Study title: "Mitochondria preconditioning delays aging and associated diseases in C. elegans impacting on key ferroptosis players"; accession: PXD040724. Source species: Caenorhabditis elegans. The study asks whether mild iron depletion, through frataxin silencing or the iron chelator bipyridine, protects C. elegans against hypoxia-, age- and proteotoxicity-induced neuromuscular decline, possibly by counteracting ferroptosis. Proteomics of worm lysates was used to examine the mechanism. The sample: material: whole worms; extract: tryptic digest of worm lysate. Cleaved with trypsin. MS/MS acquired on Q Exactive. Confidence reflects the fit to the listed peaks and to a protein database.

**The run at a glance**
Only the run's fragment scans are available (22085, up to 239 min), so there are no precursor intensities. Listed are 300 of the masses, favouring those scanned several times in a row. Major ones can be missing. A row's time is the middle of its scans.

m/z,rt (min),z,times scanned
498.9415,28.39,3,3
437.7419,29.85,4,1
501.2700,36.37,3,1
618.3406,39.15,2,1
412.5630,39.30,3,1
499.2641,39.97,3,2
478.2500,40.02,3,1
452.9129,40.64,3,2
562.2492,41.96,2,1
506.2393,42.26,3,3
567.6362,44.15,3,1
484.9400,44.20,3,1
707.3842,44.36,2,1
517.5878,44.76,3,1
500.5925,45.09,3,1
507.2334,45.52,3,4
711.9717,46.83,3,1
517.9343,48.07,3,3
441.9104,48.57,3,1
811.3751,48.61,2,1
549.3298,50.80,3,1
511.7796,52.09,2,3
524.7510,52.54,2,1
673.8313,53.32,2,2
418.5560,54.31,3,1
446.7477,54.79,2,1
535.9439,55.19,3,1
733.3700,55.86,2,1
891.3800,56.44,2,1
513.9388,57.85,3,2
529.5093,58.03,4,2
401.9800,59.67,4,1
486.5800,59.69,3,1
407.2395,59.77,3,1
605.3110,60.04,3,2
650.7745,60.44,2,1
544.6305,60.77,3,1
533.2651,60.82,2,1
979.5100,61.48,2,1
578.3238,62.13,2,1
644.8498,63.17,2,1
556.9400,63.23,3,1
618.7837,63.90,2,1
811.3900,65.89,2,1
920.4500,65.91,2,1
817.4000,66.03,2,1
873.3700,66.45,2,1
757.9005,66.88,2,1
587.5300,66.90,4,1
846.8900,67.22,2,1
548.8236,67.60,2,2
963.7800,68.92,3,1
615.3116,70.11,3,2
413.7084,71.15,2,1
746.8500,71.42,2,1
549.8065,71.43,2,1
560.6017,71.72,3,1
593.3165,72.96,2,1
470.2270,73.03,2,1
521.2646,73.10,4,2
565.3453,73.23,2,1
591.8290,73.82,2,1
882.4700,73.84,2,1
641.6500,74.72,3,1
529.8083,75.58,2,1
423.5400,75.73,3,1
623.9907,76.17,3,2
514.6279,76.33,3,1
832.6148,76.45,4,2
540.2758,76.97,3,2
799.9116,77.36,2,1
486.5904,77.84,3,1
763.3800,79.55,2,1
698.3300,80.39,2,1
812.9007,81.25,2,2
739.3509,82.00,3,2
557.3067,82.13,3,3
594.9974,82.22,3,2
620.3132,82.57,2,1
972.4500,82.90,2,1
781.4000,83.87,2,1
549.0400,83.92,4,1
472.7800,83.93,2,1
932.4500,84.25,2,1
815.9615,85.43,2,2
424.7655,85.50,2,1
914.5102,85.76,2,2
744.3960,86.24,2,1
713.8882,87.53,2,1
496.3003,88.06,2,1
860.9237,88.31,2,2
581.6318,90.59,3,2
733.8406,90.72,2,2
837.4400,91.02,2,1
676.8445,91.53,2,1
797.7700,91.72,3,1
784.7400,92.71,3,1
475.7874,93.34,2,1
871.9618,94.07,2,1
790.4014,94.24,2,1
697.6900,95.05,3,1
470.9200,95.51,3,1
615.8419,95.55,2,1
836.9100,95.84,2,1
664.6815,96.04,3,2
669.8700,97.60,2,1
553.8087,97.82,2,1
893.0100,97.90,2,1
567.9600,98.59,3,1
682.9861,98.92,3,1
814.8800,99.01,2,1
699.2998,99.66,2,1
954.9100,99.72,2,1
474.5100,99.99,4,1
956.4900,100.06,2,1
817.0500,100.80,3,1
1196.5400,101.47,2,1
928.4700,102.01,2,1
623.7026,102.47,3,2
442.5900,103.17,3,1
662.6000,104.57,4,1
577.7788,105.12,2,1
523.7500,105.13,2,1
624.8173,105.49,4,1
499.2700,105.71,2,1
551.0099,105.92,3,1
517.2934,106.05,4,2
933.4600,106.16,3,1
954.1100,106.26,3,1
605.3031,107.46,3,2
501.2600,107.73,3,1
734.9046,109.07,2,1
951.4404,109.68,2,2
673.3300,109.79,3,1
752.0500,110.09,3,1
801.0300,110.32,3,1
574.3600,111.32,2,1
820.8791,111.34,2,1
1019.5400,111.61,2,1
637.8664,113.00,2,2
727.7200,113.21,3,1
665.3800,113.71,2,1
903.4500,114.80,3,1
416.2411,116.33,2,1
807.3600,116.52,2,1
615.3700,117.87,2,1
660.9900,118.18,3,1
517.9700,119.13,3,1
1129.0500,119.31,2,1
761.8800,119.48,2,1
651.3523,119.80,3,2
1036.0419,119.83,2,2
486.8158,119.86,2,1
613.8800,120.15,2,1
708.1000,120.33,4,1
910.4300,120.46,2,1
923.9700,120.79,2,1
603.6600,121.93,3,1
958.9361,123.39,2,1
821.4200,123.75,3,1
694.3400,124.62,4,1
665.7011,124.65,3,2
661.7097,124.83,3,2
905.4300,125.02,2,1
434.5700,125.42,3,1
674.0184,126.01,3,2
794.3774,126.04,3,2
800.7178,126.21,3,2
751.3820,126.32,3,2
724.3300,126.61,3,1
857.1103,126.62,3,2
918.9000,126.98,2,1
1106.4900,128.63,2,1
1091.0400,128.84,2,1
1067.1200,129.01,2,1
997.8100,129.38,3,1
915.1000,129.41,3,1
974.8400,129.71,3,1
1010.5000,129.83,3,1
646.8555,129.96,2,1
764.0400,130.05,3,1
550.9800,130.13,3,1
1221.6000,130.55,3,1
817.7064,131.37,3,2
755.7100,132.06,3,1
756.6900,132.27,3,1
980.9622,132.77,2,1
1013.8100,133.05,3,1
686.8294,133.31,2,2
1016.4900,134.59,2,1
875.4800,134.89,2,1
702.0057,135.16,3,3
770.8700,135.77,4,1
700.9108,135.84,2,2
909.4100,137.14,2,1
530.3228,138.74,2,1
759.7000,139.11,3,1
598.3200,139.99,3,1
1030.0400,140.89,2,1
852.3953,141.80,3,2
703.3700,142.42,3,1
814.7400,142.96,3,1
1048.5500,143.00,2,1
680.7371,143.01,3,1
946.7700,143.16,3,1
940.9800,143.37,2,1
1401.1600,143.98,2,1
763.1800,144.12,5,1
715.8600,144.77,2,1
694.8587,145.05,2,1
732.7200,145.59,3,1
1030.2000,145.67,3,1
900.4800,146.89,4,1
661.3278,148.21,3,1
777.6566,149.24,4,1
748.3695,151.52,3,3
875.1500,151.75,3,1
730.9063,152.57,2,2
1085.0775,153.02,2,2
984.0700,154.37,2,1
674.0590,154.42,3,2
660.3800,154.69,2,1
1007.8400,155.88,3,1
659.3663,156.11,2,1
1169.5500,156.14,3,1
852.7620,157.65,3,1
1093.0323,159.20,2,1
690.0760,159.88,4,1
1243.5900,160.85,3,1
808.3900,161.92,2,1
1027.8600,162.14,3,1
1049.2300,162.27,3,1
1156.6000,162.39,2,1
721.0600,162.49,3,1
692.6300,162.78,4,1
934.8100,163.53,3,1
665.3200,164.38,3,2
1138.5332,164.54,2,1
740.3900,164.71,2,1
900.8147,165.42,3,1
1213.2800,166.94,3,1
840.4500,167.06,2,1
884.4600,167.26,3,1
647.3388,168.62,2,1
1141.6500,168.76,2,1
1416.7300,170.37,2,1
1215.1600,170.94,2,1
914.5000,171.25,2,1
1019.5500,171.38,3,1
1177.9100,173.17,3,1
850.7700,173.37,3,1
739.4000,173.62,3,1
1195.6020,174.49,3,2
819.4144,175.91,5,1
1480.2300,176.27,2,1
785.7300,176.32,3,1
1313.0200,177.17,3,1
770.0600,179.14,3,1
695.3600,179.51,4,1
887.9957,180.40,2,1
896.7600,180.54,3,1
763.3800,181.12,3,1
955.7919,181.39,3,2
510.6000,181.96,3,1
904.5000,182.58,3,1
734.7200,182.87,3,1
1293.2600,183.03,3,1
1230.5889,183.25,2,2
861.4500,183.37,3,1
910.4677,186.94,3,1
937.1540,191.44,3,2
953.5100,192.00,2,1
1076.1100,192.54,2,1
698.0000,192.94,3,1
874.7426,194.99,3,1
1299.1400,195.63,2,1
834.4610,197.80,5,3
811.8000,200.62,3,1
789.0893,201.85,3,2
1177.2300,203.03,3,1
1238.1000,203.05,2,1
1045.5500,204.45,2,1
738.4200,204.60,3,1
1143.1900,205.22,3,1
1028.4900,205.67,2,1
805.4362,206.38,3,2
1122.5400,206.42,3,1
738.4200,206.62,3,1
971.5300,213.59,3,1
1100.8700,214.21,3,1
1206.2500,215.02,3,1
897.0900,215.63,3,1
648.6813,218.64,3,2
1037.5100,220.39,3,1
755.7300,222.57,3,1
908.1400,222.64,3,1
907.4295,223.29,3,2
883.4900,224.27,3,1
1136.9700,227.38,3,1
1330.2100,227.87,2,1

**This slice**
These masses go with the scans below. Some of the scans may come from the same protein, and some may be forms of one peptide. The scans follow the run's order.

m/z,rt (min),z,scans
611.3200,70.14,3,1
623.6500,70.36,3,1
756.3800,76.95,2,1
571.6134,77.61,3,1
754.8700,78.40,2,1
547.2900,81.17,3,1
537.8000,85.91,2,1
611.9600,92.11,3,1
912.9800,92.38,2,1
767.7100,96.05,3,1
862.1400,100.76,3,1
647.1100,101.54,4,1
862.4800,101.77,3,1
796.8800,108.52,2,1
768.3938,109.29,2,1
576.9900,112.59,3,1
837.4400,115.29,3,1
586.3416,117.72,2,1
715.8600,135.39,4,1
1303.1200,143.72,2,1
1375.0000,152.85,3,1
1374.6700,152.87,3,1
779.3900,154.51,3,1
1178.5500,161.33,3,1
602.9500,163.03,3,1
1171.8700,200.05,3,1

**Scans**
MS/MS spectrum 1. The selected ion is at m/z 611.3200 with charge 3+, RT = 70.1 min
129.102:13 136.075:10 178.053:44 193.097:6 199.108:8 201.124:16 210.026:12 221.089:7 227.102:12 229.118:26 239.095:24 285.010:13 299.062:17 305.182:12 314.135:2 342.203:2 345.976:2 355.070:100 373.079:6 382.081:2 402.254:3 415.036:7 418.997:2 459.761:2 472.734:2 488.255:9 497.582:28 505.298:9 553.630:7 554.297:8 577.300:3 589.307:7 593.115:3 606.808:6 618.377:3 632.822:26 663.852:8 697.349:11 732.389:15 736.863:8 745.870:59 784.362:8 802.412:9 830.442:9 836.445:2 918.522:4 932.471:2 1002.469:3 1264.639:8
Peptide: IDLPESGSDDGKITVTGK - 90%
Source protein: K Homology domain-containing protein (vgln-1, Q17832)
Matched peaks:
  305.18 y3 +TGK
  505.30 y5 +TV
  618.38 y6 +I
  402.25 y8++ +GK
  918.52 y9 +D
  459.76 y9++
  589.31 y12++ +GSD
  1264.64 y13 +S
  632.82 y13++
  697.35 y14++ +E
  745.87 y15++ +P
  497.58 y15+++
  802.41 y16++ +L
  229.12 b2 +ID
  342.20 b3 +L
  129.10 y1-H2O
  736.86 y15-H2O++
  201.12 a2
  314.14 internal PES

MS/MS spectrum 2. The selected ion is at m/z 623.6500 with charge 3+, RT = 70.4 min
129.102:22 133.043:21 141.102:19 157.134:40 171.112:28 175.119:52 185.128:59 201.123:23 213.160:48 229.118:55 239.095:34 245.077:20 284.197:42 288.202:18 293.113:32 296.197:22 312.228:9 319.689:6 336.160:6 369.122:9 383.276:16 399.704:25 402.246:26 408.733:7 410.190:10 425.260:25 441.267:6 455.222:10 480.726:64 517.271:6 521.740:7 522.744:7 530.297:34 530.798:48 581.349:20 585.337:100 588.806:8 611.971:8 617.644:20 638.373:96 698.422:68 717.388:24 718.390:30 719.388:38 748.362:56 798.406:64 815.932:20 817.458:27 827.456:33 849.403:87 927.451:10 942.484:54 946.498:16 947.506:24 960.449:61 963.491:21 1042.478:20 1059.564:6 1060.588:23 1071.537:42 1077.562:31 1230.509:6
Peptide: RLISDIEDEC(cam)GGVHIR - 99%
Source protein: K Homology domain-containing protein (vgln-1, Q17832)
Matched peaks:
  175.12 y1 +R
  288.20 y2 +I
  425.26 y3 +H
  581.35 y5 +GV
  638.37 y6 +G
  319.69 y6++
  798.41 y7 +C(cam)
  399.70 y7++
  927.45 y8 +E
  1042.48 y9 +D
  521.74 y9++
  383.28 b3 +RLI
  585.34 b5 +SD
  698.42 b6 +I
  827.46 b7 +E
  942.48 b8 +D
  1071.54 b9 +E
  455.22 y8-H2O++
  617.64 precursor-H2O+++
  133.04 imm. C(cam)

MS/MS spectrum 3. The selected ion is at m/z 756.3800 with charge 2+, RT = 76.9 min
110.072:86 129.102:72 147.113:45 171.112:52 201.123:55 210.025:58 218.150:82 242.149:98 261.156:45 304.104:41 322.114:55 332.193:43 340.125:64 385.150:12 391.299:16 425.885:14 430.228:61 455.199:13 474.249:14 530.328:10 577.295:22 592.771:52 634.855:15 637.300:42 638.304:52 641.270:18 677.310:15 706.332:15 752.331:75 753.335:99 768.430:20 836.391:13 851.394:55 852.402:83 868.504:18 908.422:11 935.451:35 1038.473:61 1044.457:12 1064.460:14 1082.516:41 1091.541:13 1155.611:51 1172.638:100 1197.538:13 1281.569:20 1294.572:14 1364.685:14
Peptide: DSHPNVSVVFPDAK - 90%
Source protein: K Homology domain-containing protein (vgln-1, Q17832)
Matched peaks:
  147.11 y1 +K
  218.15 y2 +A
  430.23 y4 +PD
  577.30 y5 +F
  1172.64 y11
  340.13 b3 +DSH
  836.39 b8
  935.45 b9 +V
  1082.52 b10 +F
  129.10 y1-H2O
  201.12 y2-NH3
  1155.61 y11-NH3
  322.11 b3-H2O
  110.07 imm. H

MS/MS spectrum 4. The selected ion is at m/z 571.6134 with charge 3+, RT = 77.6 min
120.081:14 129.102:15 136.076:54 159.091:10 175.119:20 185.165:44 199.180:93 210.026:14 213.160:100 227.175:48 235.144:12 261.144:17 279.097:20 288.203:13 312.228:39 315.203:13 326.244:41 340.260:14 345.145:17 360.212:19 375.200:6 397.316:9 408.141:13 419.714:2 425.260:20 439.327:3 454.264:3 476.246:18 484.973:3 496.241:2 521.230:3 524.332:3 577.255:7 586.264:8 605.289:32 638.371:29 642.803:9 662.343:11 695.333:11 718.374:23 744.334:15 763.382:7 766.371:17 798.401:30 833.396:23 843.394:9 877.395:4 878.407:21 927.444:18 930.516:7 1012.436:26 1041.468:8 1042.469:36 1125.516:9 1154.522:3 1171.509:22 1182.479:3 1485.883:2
Against scan 2, this peptide measures about 156.11 Da lighter. Shared peaks include scan 2's y1, y2, y3, y6, y7, y8 and y9.
Peptide: LISDIEDEC(cam)GGVHIR - 99%
Source protein: K Homology domain-containing protein (vgln-1, Q17832)
Matched peaks:
  175.12 y1 +R
  288.20 y2 +I
  425.26 y3 +H
  524.33 y4 +V
  638.37 y6 +GG
  798.40 y7 +C(cam)
  927.44 y8 +E
  1042.47 y9 +D
  1171.51 y10 +E
  586.26 y10++
  642.80 y11++ +I
  227.18 b2 +LI
  577.26 y10-H2O++
  199.18 a2

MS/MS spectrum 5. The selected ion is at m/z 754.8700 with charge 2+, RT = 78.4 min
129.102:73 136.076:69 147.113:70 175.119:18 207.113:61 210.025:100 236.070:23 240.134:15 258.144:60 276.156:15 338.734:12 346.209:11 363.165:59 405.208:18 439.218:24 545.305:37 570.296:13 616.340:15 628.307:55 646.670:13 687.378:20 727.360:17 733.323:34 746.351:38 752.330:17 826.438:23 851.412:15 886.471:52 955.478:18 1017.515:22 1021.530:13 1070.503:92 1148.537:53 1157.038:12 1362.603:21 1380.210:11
Peptide: NRIEDVVEDYEK - 90%
Source protein: K Homology domain-containing protein (vgln-1, Q17832)
Matched peaks:
  147.11 y1 +K
  276.16 y2 +E
  439.22 y3 +Y
  628.31 b5
  727.36 b6 +V
  826.44 b7 +V
  955.48 b8 +E
  1070.50 b9 +D
  1362.60 b11 +YE
  129.10 y1-H2O
  258.14 y2-H2O
  405.21 b7-NH3++
  746.35 precursor-NH3++
  136.08 imm. Y

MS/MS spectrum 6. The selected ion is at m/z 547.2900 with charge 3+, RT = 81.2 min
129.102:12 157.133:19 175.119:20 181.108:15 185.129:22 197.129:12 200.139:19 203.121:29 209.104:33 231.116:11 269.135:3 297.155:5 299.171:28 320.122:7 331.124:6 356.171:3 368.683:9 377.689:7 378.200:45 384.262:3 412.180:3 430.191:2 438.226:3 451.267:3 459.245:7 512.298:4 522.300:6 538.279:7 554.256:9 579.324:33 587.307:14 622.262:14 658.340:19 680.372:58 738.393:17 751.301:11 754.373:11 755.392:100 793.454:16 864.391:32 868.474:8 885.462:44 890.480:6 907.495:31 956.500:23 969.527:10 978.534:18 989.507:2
Peptide: QITDNVTIPAQFHR - 99%
Source protein: K Homology domain-containing protein (vgln-1, Q17832)
Matched peaks:
  175.12 y1 +R
  459.25 y3 +FH
  587.31 y4 +Q
  658.34 y5 +A
  755.39 y6 +P
  378.20 y6++
  868.47 y7 +I
  969.53 y8 +T
  885.46 b8
  554.26 b5-H2O
  754.37 b7-H2O
  297.16 internal PAQ
  331.12 internal TDN
  430.19 internal TDNV

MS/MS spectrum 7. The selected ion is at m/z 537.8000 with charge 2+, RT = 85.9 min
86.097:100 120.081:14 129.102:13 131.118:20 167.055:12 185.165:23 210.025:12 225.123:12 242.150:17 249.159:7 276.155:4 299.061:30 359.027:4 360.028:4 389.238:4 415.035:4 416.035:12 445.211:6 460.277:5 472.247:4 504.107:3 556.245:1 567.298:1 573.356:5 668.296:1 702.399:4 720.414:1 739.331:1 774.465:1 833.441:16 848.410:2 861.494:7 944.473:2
Peptide: LQMELAIEK - 99%
Source protein: K Homology domain-containing protein (vgln-1, Q17832)
Matched peaks:
  276.16 y2 +EK
  389.24 y3 +I
  460.28 y4 +A
  573.36 y5 +L
  702.40 y6 +E
  833.44 y7 +M
  242.15 b2 +LQ
  129.10 y1-H2O
  944.47 y8-NH3
  472.25 y8-H2O++
  225.12 b2-NH3
  445.21 internal MELA
  86.10 imm. L/I

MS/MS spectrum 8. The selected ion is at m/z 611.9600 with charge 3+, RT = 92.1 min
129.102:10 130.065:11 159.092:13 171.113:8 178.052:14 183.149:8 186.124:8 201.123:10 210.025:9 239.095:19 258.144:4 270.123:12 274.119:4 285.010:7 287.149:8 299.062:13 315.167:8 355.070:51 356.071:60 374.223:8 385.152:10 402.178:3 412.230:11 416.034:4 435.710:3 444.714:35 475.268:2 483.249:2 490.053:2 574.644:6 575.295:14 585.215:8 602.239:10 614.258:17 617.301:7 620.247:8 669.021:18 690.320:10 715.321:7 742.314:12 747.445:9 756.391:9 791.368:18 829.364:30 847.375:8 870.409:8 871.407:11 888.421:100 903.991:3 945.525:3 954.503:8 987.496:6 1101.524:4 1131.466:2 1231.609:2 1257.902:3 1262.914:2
Peptide: QWSMSINVPTDYHQK - 99%
Source protein: K Homology domain-containing protein (vgln-1, Q17832)
Matched peaks:
  412.23 y3 +HQK
  575.30 y4 +Y
  690.32 y5 +D
  791.37 y6 +T
  888.42 y7 +P
  444.71 y7++
  987.50 y8 +V
  1101.52 y9 +N
  402.18 b3 +QWS
  620.25 b5 +MS
  847.38 b7 +IN
  129.10 y1-H2O
  258.14 y2-NH3
  870.41 y7-H2O
  435.71 y7-H2O++
  385.15 b3-NH3
  602.24 b5-H2O
  715.32 b6-H2O
  829.36 b7-H2O
  287.15 a2
  201.12 internal SI
  274.12 internal WS
  315.17 internal SIN
  614.26 internal PTDYH
  742.31 internal PTDYHQ
  159.09 imm. W

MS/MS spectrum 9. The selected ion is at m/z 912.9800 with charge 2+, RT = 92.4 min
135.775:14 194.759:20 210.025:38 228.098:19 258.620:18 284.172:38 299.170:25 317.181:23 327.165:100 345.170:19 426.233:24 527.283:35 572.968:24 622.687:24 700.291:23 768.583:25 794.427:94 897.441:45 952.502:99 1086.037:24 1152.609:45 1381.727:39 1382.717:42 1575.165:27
Peptide: ASSVVTQSISAPNWLHK - 90%
Source protein: K Homology domain-containing protein (vgln-1, Q17832)
Matched peaks:
  284.17 y2 +HK
  794.43 y6
  952.50 y8 +SA
  1152.61 y10 +SI
  1381.73 y12 +TQ
  345.17 b4
  228.10 b3-H2O
  327.17 b4-H2O
  426.23 b5-H2O
  527.28 b6-H2O
  317.18 a4

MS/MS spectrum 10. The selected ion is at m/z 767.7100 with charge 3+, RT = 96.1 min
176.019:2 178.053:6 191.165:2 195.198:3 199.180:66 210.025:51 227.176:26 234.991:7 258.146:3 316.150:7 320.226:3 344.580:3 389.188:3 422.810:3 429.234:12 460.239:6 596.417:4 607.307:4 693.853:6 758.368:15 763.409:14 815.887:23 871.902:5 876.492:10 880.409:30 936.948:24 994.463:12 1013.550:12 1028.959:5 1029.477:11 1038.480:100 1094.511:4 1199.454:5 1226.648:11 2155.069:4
Relative to scan 4, this peptide measures about 588.29 Da heavier. Shared peaks include scan 4's b2. Moved by the same mass, divided by the ion's charge: that scan's y1 to 763.41 (y6 here), y2 to 876.49 (y7 here), y3 to 1013.55 (y8 here), y10++ to 880.41 (y15++ here), y11++ to 936.95 (y16++ here).
Peptide: LISDIEDEC(cam)GGVHIRFPSEK - 99%
Source protein: K Homology domain-containing protein (vgln-1, Q17832)
Matched peaks:
  460.24 y4
  607.31 y5 +F
  763.41 y6 +R
  876.49 y7 +I
  1013.55 y8 +H
  693.85 y12++
  758.37 y13++ +E
  815.89 y14++ +D
  880.41 y15++ +E
  936.95 y16++ +I
  994.46 y17++ +D
  1094.51 y19++ +IS
  227.18 b2 +LI
  429.23 b4 +SD
  258.15 y2-H2O
  199.18 a2
  316.15 internal ISD

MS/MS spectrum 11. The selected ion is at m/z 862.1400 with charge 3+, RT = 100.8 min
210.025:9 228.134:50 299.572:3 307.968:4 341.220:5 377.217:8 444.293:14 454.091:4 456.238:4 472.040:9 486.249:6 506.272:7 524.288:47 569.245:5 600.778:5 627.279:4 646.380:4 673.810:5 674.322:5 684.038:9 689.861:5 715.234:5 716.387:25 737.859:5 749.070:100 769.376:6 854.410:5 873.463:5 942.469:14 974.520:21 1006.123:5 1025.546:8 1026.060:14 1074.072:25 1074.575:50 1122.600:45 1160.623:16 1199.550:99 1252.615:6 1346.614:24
Peptide: INIPPPHVTNEVISVTGEKDGVLR - 90%
Source protein: K Homology domain-containing protein (vgln-1, Q17832)
Matched peaks:
  444.29 y4
  974.52 y9
  1160.62 y11 +SV
  1025.55 y19++
  1074.07 y20++ +P
  1122.60 y21++ +P
  228.13 b2 +IN
  341.22 b3 +I
  1074.58 y20++ isotope

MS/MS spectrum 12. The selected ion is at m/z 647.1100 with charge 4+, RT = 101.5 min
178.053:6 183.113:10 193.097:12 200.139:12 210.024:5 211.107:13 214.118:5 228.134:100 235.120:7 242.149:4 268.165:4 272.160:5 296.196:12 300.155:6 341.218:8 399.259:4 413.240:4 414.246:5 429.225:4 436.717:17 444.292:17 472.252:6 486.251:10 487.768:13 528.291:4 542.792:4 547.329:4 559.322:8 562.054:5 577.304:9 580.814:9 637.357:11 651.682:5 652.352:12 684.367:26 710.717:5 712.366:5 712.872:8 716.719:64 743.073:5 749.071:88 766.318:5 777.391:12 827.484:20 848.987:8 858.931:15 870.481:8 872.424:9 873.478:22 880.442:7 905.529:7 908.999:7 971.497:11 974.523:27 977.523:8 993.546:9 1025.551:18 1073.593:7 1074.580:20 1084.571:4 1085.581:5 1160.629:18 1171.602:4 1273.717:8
Relative to scan 11, the neutral mass is about 1.01 Da heavier. Recurring here: scan 11's b2, b3, y4, y9 and y11. Shifted by that mass, divided by the ion's charge: that scan's y20++ to 1074.58.
Peptide: INIPPPHVTN(deam)EVISVTGEKDGVLR - 60%; INIPPPHVTNEVISVTGEKDGVLR isolated at M+1 - 30%
Source protein: K Homology domain-containing protein (vgln-1, Q17832)
Matched peaks for the leading candidate:
  444.29 y4
  559.32 y5 +D
  873.48 y8 +GEK
  974.52 y9 +T
  487.77 y9++
  1073.59 y10 +V
  1160.63 y11 +S
  580.81 y11++
  1273.72 y12 +I
  637.36 y12++
  909.00 y17++
  977.52 y18++ +H
  684.37 y19+++ +P
  1074.58 y20++ +P
  716.72 y20+++
  749.07 y21+++ +P
  562.05 y21++++
  228.13 b2 +IN
  341.22 b3 +I
  1084.57 b10
  542.79 b10++
  528.29 y10-H2O++
  211.11 b2-NH3
  200.14 a2
  235.12 internal PH
  399.26 internal VISV
  429.23 internal PPPH
  1085.58 b10 isotope

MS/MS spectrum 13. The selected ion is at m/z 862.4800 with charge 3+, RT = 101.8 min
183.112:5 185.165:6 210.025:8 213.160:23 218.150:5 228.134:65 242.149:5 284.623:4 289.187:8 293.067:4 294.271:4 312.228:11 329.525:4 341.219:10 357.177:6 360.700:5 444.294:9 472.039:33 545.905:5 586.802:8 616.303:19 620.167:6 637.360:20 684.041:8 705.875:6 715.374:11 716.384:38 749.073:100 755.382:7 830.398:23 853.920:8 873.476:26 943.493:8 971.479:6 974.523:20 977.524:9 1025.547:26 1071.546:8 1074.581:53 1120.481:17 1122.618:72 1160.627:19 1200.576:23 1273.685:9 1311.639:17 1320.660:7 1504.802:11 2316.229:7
Peptide: INIPPPHVTNEVISVTGEKDGVLR isolated at M+1 - 90%
Source protein: K Homology domain-containing protein (vgln-1, Q17832)
Matched peaks:
  444.29 y4
  873.48 y8
  974.52 y9 +T
  1160.63 y11 +SV
  637.36 y12++ +I
  1025.55 y19++
  228.13 b2 +IN
  341.22 b3 +I

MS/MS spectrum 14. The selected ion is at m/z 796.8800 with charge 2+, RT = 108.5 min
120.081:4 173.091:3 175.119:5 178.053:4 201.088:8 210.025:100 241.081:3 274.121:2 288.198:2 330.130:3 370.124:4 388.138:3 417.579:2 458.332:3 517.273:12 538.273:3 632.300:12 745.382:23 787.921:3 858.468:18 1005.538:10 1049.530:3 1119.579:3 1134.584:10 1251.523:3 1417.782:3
Peptide: AEEEEFLLDNVER - 99%
Source protein: K Homology domain-containing protein (vgln-1, Q17832)
Matched peaks:
  175.12 y1 +R
  517.27 y4 +NVE
  632.30 y5 +D
  745.38 y6 +L
  858.47 y7 +L
  1005.54 y8 +F
  1134.58 y9 +E
  201.09 b2 +AE
  330.13 b3 +E
  173.09 a2
  370.12 internal EEE-H2O
  388.14 internal EEE
  120.08 imm. F

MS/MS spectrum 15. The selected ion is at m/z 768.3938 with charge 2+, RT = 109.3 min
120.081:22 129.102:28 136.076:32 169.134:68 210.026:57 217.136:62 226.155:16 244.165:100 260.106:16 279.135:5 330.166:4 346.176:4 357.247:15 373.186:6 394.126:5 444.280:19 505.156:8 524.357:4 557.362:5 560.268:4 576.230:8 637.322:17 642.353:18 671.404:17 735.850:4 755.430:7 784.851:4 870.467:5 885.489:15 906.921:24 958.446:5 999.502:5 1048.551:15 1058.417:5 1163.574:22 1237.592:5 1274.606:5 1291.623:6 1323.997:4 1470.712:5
Peptide: LMQDYDVNISIPK - 99%
Source protein: K Homology domain-containing protein (vgln-1, Q17832)
Matched peaks:
  244.17 y2 +PK
  357.25 y3 +I
  444.28 y4 +S
  557.36 y5 +I
  671.40 y6 +N
  885.49 y8 +DV
  1048.55 y9 +Y
  1163.57 y10 +D
  1291.62 y11 +Q
  373.19 b3 +LMQ
  129.10 y1-H2O
  226.16 y2-H2O
  637.32 y11-H2O++
  1274.61 b11-H2O
  217.14 a2
  260.11 internal MQ
  136.08 imm. Y

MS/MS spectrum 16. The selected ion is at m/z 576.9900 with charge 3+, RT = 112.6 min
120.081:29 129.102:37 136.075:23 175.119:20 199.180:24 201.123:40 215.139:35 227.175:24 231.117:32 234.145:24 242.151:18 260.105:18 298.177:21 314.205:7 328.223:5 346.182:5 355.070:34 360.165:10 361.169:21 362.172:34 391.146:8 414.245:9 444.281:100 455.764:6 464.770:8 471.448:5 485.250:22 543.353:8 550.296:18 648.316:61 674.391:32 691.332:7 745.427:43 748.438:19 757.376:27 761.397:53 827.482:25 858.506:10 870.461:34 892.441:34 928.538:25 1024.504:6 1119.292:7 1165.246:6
Peptide: VEEAKEALLAMVPISK isolated at M+1 - 90%
Source protein: K Homology domain-containing protein (vgln-1, Q17832)
Matched peaks:
  234.15 y2 +SK
  444.28 y4 +PI
  543.35 y5 +V
  674.39 y6 +M
  745.43 y7 +A
  858.51 y8 +L
  757.38 b7
  870.46 b8 +L
  129.10 y1-H2O
  201.12 a2
  298.18 internal PIS

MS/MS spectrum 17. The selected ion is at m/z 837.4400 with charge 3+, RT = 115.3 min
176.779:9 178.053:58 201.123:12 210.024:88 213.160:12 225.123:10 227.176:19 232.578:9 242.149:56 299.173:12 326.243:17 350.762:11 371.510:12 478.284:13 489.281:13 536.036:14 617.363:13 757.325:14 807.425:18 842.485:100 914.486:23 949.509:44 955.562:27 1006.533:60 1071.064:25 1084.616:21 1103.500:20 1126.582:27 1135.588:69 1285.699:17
Peptide: IQEELANVAEESIEIPQKVQSR - 90%
Source protein: K Homology domain-containing protein (vgln-1, Q17832)
Matched peaks:
  489.28 y4
  617.36 y5 +K
  842.49 y7 +PQ
  955.56 y8 +I
  478.28 y8++
  1084.62 y9 +E
  807.43 y14++
  949.51 y17++ +ANV
  242.15 b2 +IQ
  1126.58 y20-NH3++
  225.12 b2-NH3
  201.12 internal SI
  299.17 internal LAN

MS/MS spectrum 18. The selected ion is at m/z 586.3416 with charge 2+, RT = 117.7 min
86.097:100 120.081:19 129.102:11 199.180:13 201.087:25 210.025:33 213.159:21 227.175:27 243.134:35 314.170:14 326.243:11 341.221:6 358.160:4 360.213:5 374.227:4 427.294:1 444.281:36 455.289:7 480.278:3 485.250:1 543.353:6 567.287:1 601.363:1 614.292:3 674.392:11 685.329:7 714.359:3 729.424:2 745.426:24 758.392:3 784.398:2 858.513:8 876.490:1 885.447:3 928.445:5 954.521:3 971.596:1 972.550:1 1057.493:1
Peptide: EALLAMVPISK - 99%
Source protein: K Homology domain-containing protein (vgln-1, Q17832)
Matched peaks:
  444.28 y4
  543.35 y5 +V
  674.39 y6 +M
  745.43 y7 +A
  858.51 y8 +L
  971.60 y9 +L
  201.09 b2 +EA
  314.17 b3 +L
  129.10 y1-H2O
  480.28 b5-H2O
  199.18 internal LL-CO
  227.18 internal LL
  86.10 imm. L/I

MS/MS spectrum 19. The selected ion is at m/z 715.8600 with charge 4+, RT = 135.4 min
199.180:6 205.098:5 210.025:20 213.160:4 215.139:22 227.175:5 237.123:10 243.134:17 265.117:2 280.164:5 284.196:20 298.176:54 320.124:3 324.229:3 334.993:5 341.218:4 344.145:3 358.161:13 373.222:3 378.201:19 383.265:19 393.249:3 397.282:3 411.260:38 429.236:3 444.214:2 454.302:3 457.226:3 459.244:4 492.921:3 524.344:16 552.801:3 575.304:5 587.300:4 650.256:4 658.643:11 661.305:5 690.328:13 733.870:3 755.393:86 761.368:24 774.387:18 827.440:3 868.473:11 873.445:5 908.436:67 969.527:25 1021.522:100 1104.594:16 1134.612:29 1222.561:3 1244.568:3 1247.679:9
Peptide: IEDVVEDYEKQITDNVTIPAQFHR isolated at M+1 - 80%; IEDVVEDYEKQITDN(deam)VTIPAQFHR - 10%; something unlisted - 10%
Source protein: K Homology domain-containing protein (vgln-1, Q17832)
Matched peaks for the leading candidate:
  459.24 y3 +FHR
  587.30 y4 +Q
  755.39 y6 +PA
  378.20 y6++
  868.47 y7 +I
  969.53 y8 +T
  243.13 b2 +IE
  358.16 b3 +D
  457.23 b4 +V
  1021.52 y17-H2O++
  215.14 a2
  429.24 a4
  344.15 internal EDV
  411.26 internal VTIP

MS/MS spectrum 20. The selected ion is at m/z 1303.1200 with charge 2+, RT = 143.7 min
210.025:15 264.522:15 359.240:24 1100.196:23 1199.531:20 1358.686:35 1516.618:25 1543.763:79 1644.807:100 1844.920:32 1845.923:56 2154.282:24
Peptide: DNSSEDITVTGQTENVDQALEALR - 60%; something unlisted - 40%
Source protein: K Homology domain-containing protein (vgln-1, Q17832), if the peptide is right
Matched peaks:
  359.24 y3 +ALR
  1358.69 y12
  1543.76 y14 +GQ
  1644.81 y15 +T
  1844.92 y17 +TV
  1845.92 y17 isotope

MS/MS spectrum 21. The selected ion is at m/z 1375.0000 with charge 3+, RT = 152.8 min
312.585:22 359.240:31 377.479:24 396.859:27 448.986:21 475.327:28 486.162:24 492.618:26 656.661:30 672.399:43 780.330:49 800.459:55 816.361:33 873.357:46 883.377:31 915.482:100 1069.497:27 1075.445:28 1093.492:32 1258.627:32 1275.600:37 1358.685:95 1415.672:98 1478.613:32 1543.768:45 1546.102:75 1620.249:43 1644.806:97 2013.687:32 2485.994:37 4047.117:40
Peptide: LMQDYDVN(deam)ISIPKDNSSEDITVTGQTENVDQALEALR - 50%; LMQDYDVNISIPKDNSSEDITVTGQTENVDQALEALR isolated at M+1 - 25%; LMQ(deam)DYDVNISIPKDNSSEDITVTGQTENVDQALEALR - 10%
Source protein: K Homology domain-containing protein (vgln-1, Q17832)
Matched peaks for the leading candidate:
  359.24 y3 +ALR
  672.40 y6 +ALE
  800.46 y7 +Q
  915.48 y8 +D
  1358.69 y12
  1543.77 y14 +GQ
  1644.81 y15 +T
  1415.67 y26++
  1093.49 b9
  1275.60 b11-H2O

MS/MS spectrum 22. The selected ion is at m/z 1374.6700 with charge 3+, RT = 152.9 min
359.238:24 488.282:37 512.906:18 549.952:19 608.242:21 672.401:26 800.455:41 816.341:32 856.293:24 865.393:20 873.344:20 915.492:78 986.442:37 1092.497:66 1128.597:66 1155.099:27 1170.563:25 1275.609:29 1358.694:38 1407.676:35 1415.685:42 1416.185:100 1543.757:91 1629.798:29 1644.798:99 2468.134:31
Peptide: LMQDYDVNISIPKDNSSEDITVTGQTENVDQALEALR - 90%
Source protein: K Homology domain-containing protein (vgln-1, Q17832)
Matched peaks:
  359.24 y3 +ALR
  488.28 y4 +E
  672.40 y6 +AL
  800.46 y7 +Q
  915.49 y8 +D
  1128.60 y10 +NV
  1358.69 y12 +TE
  1543.76 y14 +GQ
  1644.80 y15 +T
  1415.69 y26++
  865.39 b7
  1092.50 b9 +NI
  1275.61 b11-NH3
  1416.19 y26++ isotope

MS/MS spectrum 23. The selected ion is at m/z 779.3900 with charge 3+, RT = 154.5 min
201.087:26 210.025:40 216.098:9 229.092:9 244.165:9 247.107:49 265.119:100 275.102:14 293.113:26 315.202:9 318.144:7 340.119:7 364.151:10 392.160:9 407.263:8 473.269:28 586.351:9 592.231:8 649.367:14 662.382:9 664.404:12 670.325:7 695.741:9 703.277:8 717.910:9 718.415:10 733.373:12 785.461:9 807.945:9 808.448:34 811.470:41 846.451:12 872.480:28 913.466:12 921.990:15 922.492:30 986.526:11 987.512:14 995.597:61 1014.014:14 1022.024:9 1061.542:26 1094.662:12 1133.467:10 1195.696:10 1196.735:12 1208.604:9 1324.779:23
Peptide: EYAENNYQQTVAIFKEFLK isolated at M+1 - 98%
Source protein: K Homology domain-containing protein (vgln-1, Q17832)
Matched peaks:
  407.26 y3 +FLK
  664.40 y5 +KE
  811.47 y6 +F
  995.60 y8 +AI
  1094.66 y9 +V
  1195.70 y10 +T
  662.38 y11++ +Q
  807.95 y13++ +YQ
  921.99 y15++ +NN
  986.53 y16++ +E
  1022.02 y17++ +A
  293.11 b2 +EY
  364.15 b3 +A
  717.91 y12-NH3++
  913.47 y15-NH3++
  275.10 b2-H2O
  703.28 b6-H2O
  265.12 a2
  201.09 internal AE
  229.09 internal NN
  718.42 y12-NH3++ isotope
  808.45 y13++ isotope
  922.49 y15++ isotope

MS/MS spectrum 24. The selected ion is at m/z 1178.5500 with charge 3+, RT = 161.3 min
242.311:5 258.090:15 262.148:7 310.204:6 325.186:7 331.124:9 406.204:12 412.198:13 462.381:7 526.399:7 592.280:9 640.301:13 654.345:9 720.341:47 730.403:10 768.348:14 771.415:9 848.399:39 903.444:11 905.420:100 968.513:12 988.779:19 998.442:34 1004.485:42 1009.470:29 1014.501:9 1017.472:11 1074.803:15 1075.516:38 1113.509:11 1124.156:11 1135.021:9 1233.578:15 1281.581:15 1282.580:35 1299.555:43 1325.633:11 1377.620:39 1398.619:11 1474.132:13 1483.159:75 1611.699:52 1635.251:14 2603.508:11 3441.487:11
Peptide: GAPWQLDLGSSEQFPDMGPAAGSSAAVGGAGAWGSSR isolated at M+1 - 80%; GAPWQ(deam)LDLGSSEQFPDMGPAAGSSAAVGGAGAWGSSR - 10%; something unlisted - 10%
Source protein: K Homology domain-containing protein (vgln-1, Q17832)
Matched peaks for the leading candidate:
  262.15 y2 +SR
  406.20 y4 +GS
  592.28 y5 +W
  720.34 y7 +GA
  848.40 y9 +GA
  905.42 y10 +G
  1004.49 y11 +V
  1075.52 y12 +A
  1233.58 y14 +SA
  412.20 b4

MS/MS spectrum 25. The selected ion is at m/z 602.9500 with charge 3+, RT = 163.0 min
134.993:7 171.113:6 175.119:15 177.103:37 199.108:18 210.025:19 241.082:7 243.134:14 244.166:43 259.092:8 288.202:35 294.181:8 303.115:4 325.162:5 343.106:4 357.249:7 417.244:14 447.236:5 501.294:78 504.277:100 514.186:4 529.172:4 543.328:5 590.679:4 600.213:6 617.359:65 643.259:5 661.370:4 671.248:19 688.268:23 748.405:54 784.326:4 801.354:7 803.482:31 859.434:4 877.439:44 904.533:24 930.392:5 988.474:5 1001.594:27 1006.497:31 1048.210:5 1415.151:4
Peptide: ANEC(cam)AAAIEEMISELR - 99%
Source protein: K Homology domain-containing protein (vgln-1, Q17832)
Matched peaks:
  175.12 y1 +R
  288.20 y2 +L
  417.24 y3 +E
  504.28 y4 +S
  617.36 y5 +I
  748.41 y6 +M
  877.44 y7 +E
  1006.50 y8 +E
  688.27 b7
  801.35 b8 +I
  930.39 b9 +E
  859.43 y7-H2O
  988.47 y8-H2O
  529.17 b5-NH3
  600.21 b6-NH3
  671.25 b7-NH3
  784.33 b8-NH3
  241.08 internal EE-H2O
  243.13 internal IE
  259.09 internal EE

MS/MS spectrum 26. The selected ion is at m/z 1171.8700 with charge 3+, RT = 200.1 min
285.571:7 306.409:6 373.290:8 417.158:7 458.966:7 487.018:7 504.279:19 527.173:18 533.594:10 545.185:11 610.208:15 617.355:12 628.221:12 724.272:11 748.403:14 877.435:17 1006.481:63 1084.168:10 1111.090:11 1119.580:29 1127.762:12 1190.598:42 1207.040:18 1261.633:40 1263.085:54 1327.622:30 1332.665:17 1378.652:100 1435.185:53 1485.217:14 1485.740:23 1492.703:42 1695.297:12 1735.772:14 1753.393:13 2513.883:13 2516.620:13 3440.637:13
Against scan 25, this peptide measures about 1706.76 Da heavier. Shared peaks include scan 25's y4, y5, y6, y7 and y8.
Peptide: EDGNETITIQGYEEKANEC(cam)AAAIEEMISELR - 90%
Source protein: K Homology domain-containing protein (vgln-1, Q17832)
Matched peaks:
  504.28 y4
  617.36 y5 +I
  748.40 y6 +M
  877.44 y7 +E
  1006.48 y8 +E
  1119.58 y9 +I
  1190.60 y10 +A
  1261.63 y11 +A
  1332.67 y12 +A
  1492.70 y13 +C(cam)
  1735.77 y15 +NE
  1207.04 y21++
  1327.62 y23++ +IQ
  1485.22 y26++ +TIT
  545.19 b5
  527.17 b5-H2O
  628.22 b6-H2O

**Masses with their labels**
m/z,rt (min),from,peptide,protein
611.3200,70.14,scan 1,IDLPESGSDDGKITVTGK,vgln-1
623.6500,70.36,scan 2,RLISDIEDEC(cam)GGVHIR,vgln-1
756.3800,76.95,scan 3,DSHPNVSVVFPDAK,vgln-1
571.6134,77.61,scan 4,LISDIEDEC(cam)GGVHIR,vgln-1
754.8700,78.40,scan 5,NRIEDVVEDYEK,vgln-1
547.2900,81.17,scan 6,QITDNVTIPAQFHR,vgln-1
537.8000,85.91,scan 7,LQMELAIEK,vgln-1
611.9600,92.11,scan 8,QWSMSINVPTDYHQK,vgln-1
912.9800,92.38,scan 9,ASSVVTQSISAPNWLHK,vgln-1
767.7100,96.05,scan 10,LISDIEDEC(cam)GGVHIRFPSEK,vgln-1
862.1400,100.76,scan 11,INIPPPHVTNEVISVTGEKDGVLR,vgln-1
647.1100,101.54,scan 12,INIPPPHVTN(deam)EVISVTGEKDGVLR (uncertain),vgln-1
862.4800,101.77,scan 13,INIPPPHVTNEVISVTGEKDGVLR isolated at M+1,vgln-1
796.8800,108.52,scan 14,AEEEEFLLDNVER,vgln-1
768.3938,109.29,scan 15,LMQDYDVNISIPK,vgln-1
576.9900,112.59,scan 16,VEEAKEALLAMVPISK isolated at M+1,vgln-1
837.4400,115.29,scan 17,IQEELANVAEESIEIPQKVQSR,vgln-1
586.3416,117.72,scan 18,EALLAMVPISK,vgln-1
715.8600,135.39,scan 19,IEDVVEDYEKQITDNVTIPAQFHR isolated at M+1 (uncertain),vgln-1
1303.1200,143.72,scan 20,DNSSEDITVTGQTENVDQALEALR (uncertain),"vgln-1, if the peptide is right"
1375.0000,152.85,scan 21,LMQDYDVN(deam)ISIPKDNSSEDITVTGQTENVDQALEALR (uncertain),vgln-1
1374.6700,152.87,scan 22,LMQDYDVNISIPKDNSSEDITVTGQTENVDQALEALR,vgln-1
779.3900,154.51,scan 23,EYAENNYQQTVAIFKEFLK isolated at M+1,vgln-1
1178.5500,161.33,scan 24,GAPWQLDLGSSEQFPDMGPAAGSSAAVGGAGAWGSSR isolated at M+1 (uncertain),vgln-1
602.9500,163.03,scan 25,ANEC(cam)AAAIEEMISELR,vgln-1
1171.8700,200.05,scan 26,EDGNETITIQGYEEKANEC(cam)AAAIEEMISELR,vgln-1

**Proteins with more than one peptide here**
- Scans 1, 2, 3, 4, 5, 6, 7, 8, 9, 10, 11, 12, 13, 14, 15, 16, 17, 18, 19, 21, 22, 23, 24, 25 and 26: 22 peptides of K Homology domain-containing protein (vgln-1, Q17832). These scans cover residues 241-264, 345-361, 414-422, 518-531, 559-577, 598-615, 629-650, 657-677, 844-869, 915-930, 953-989, 1006-1020, 1045-1075, 1143-1155 and 1182-1218 of its 1220 residues. Scan 20 may belong here too.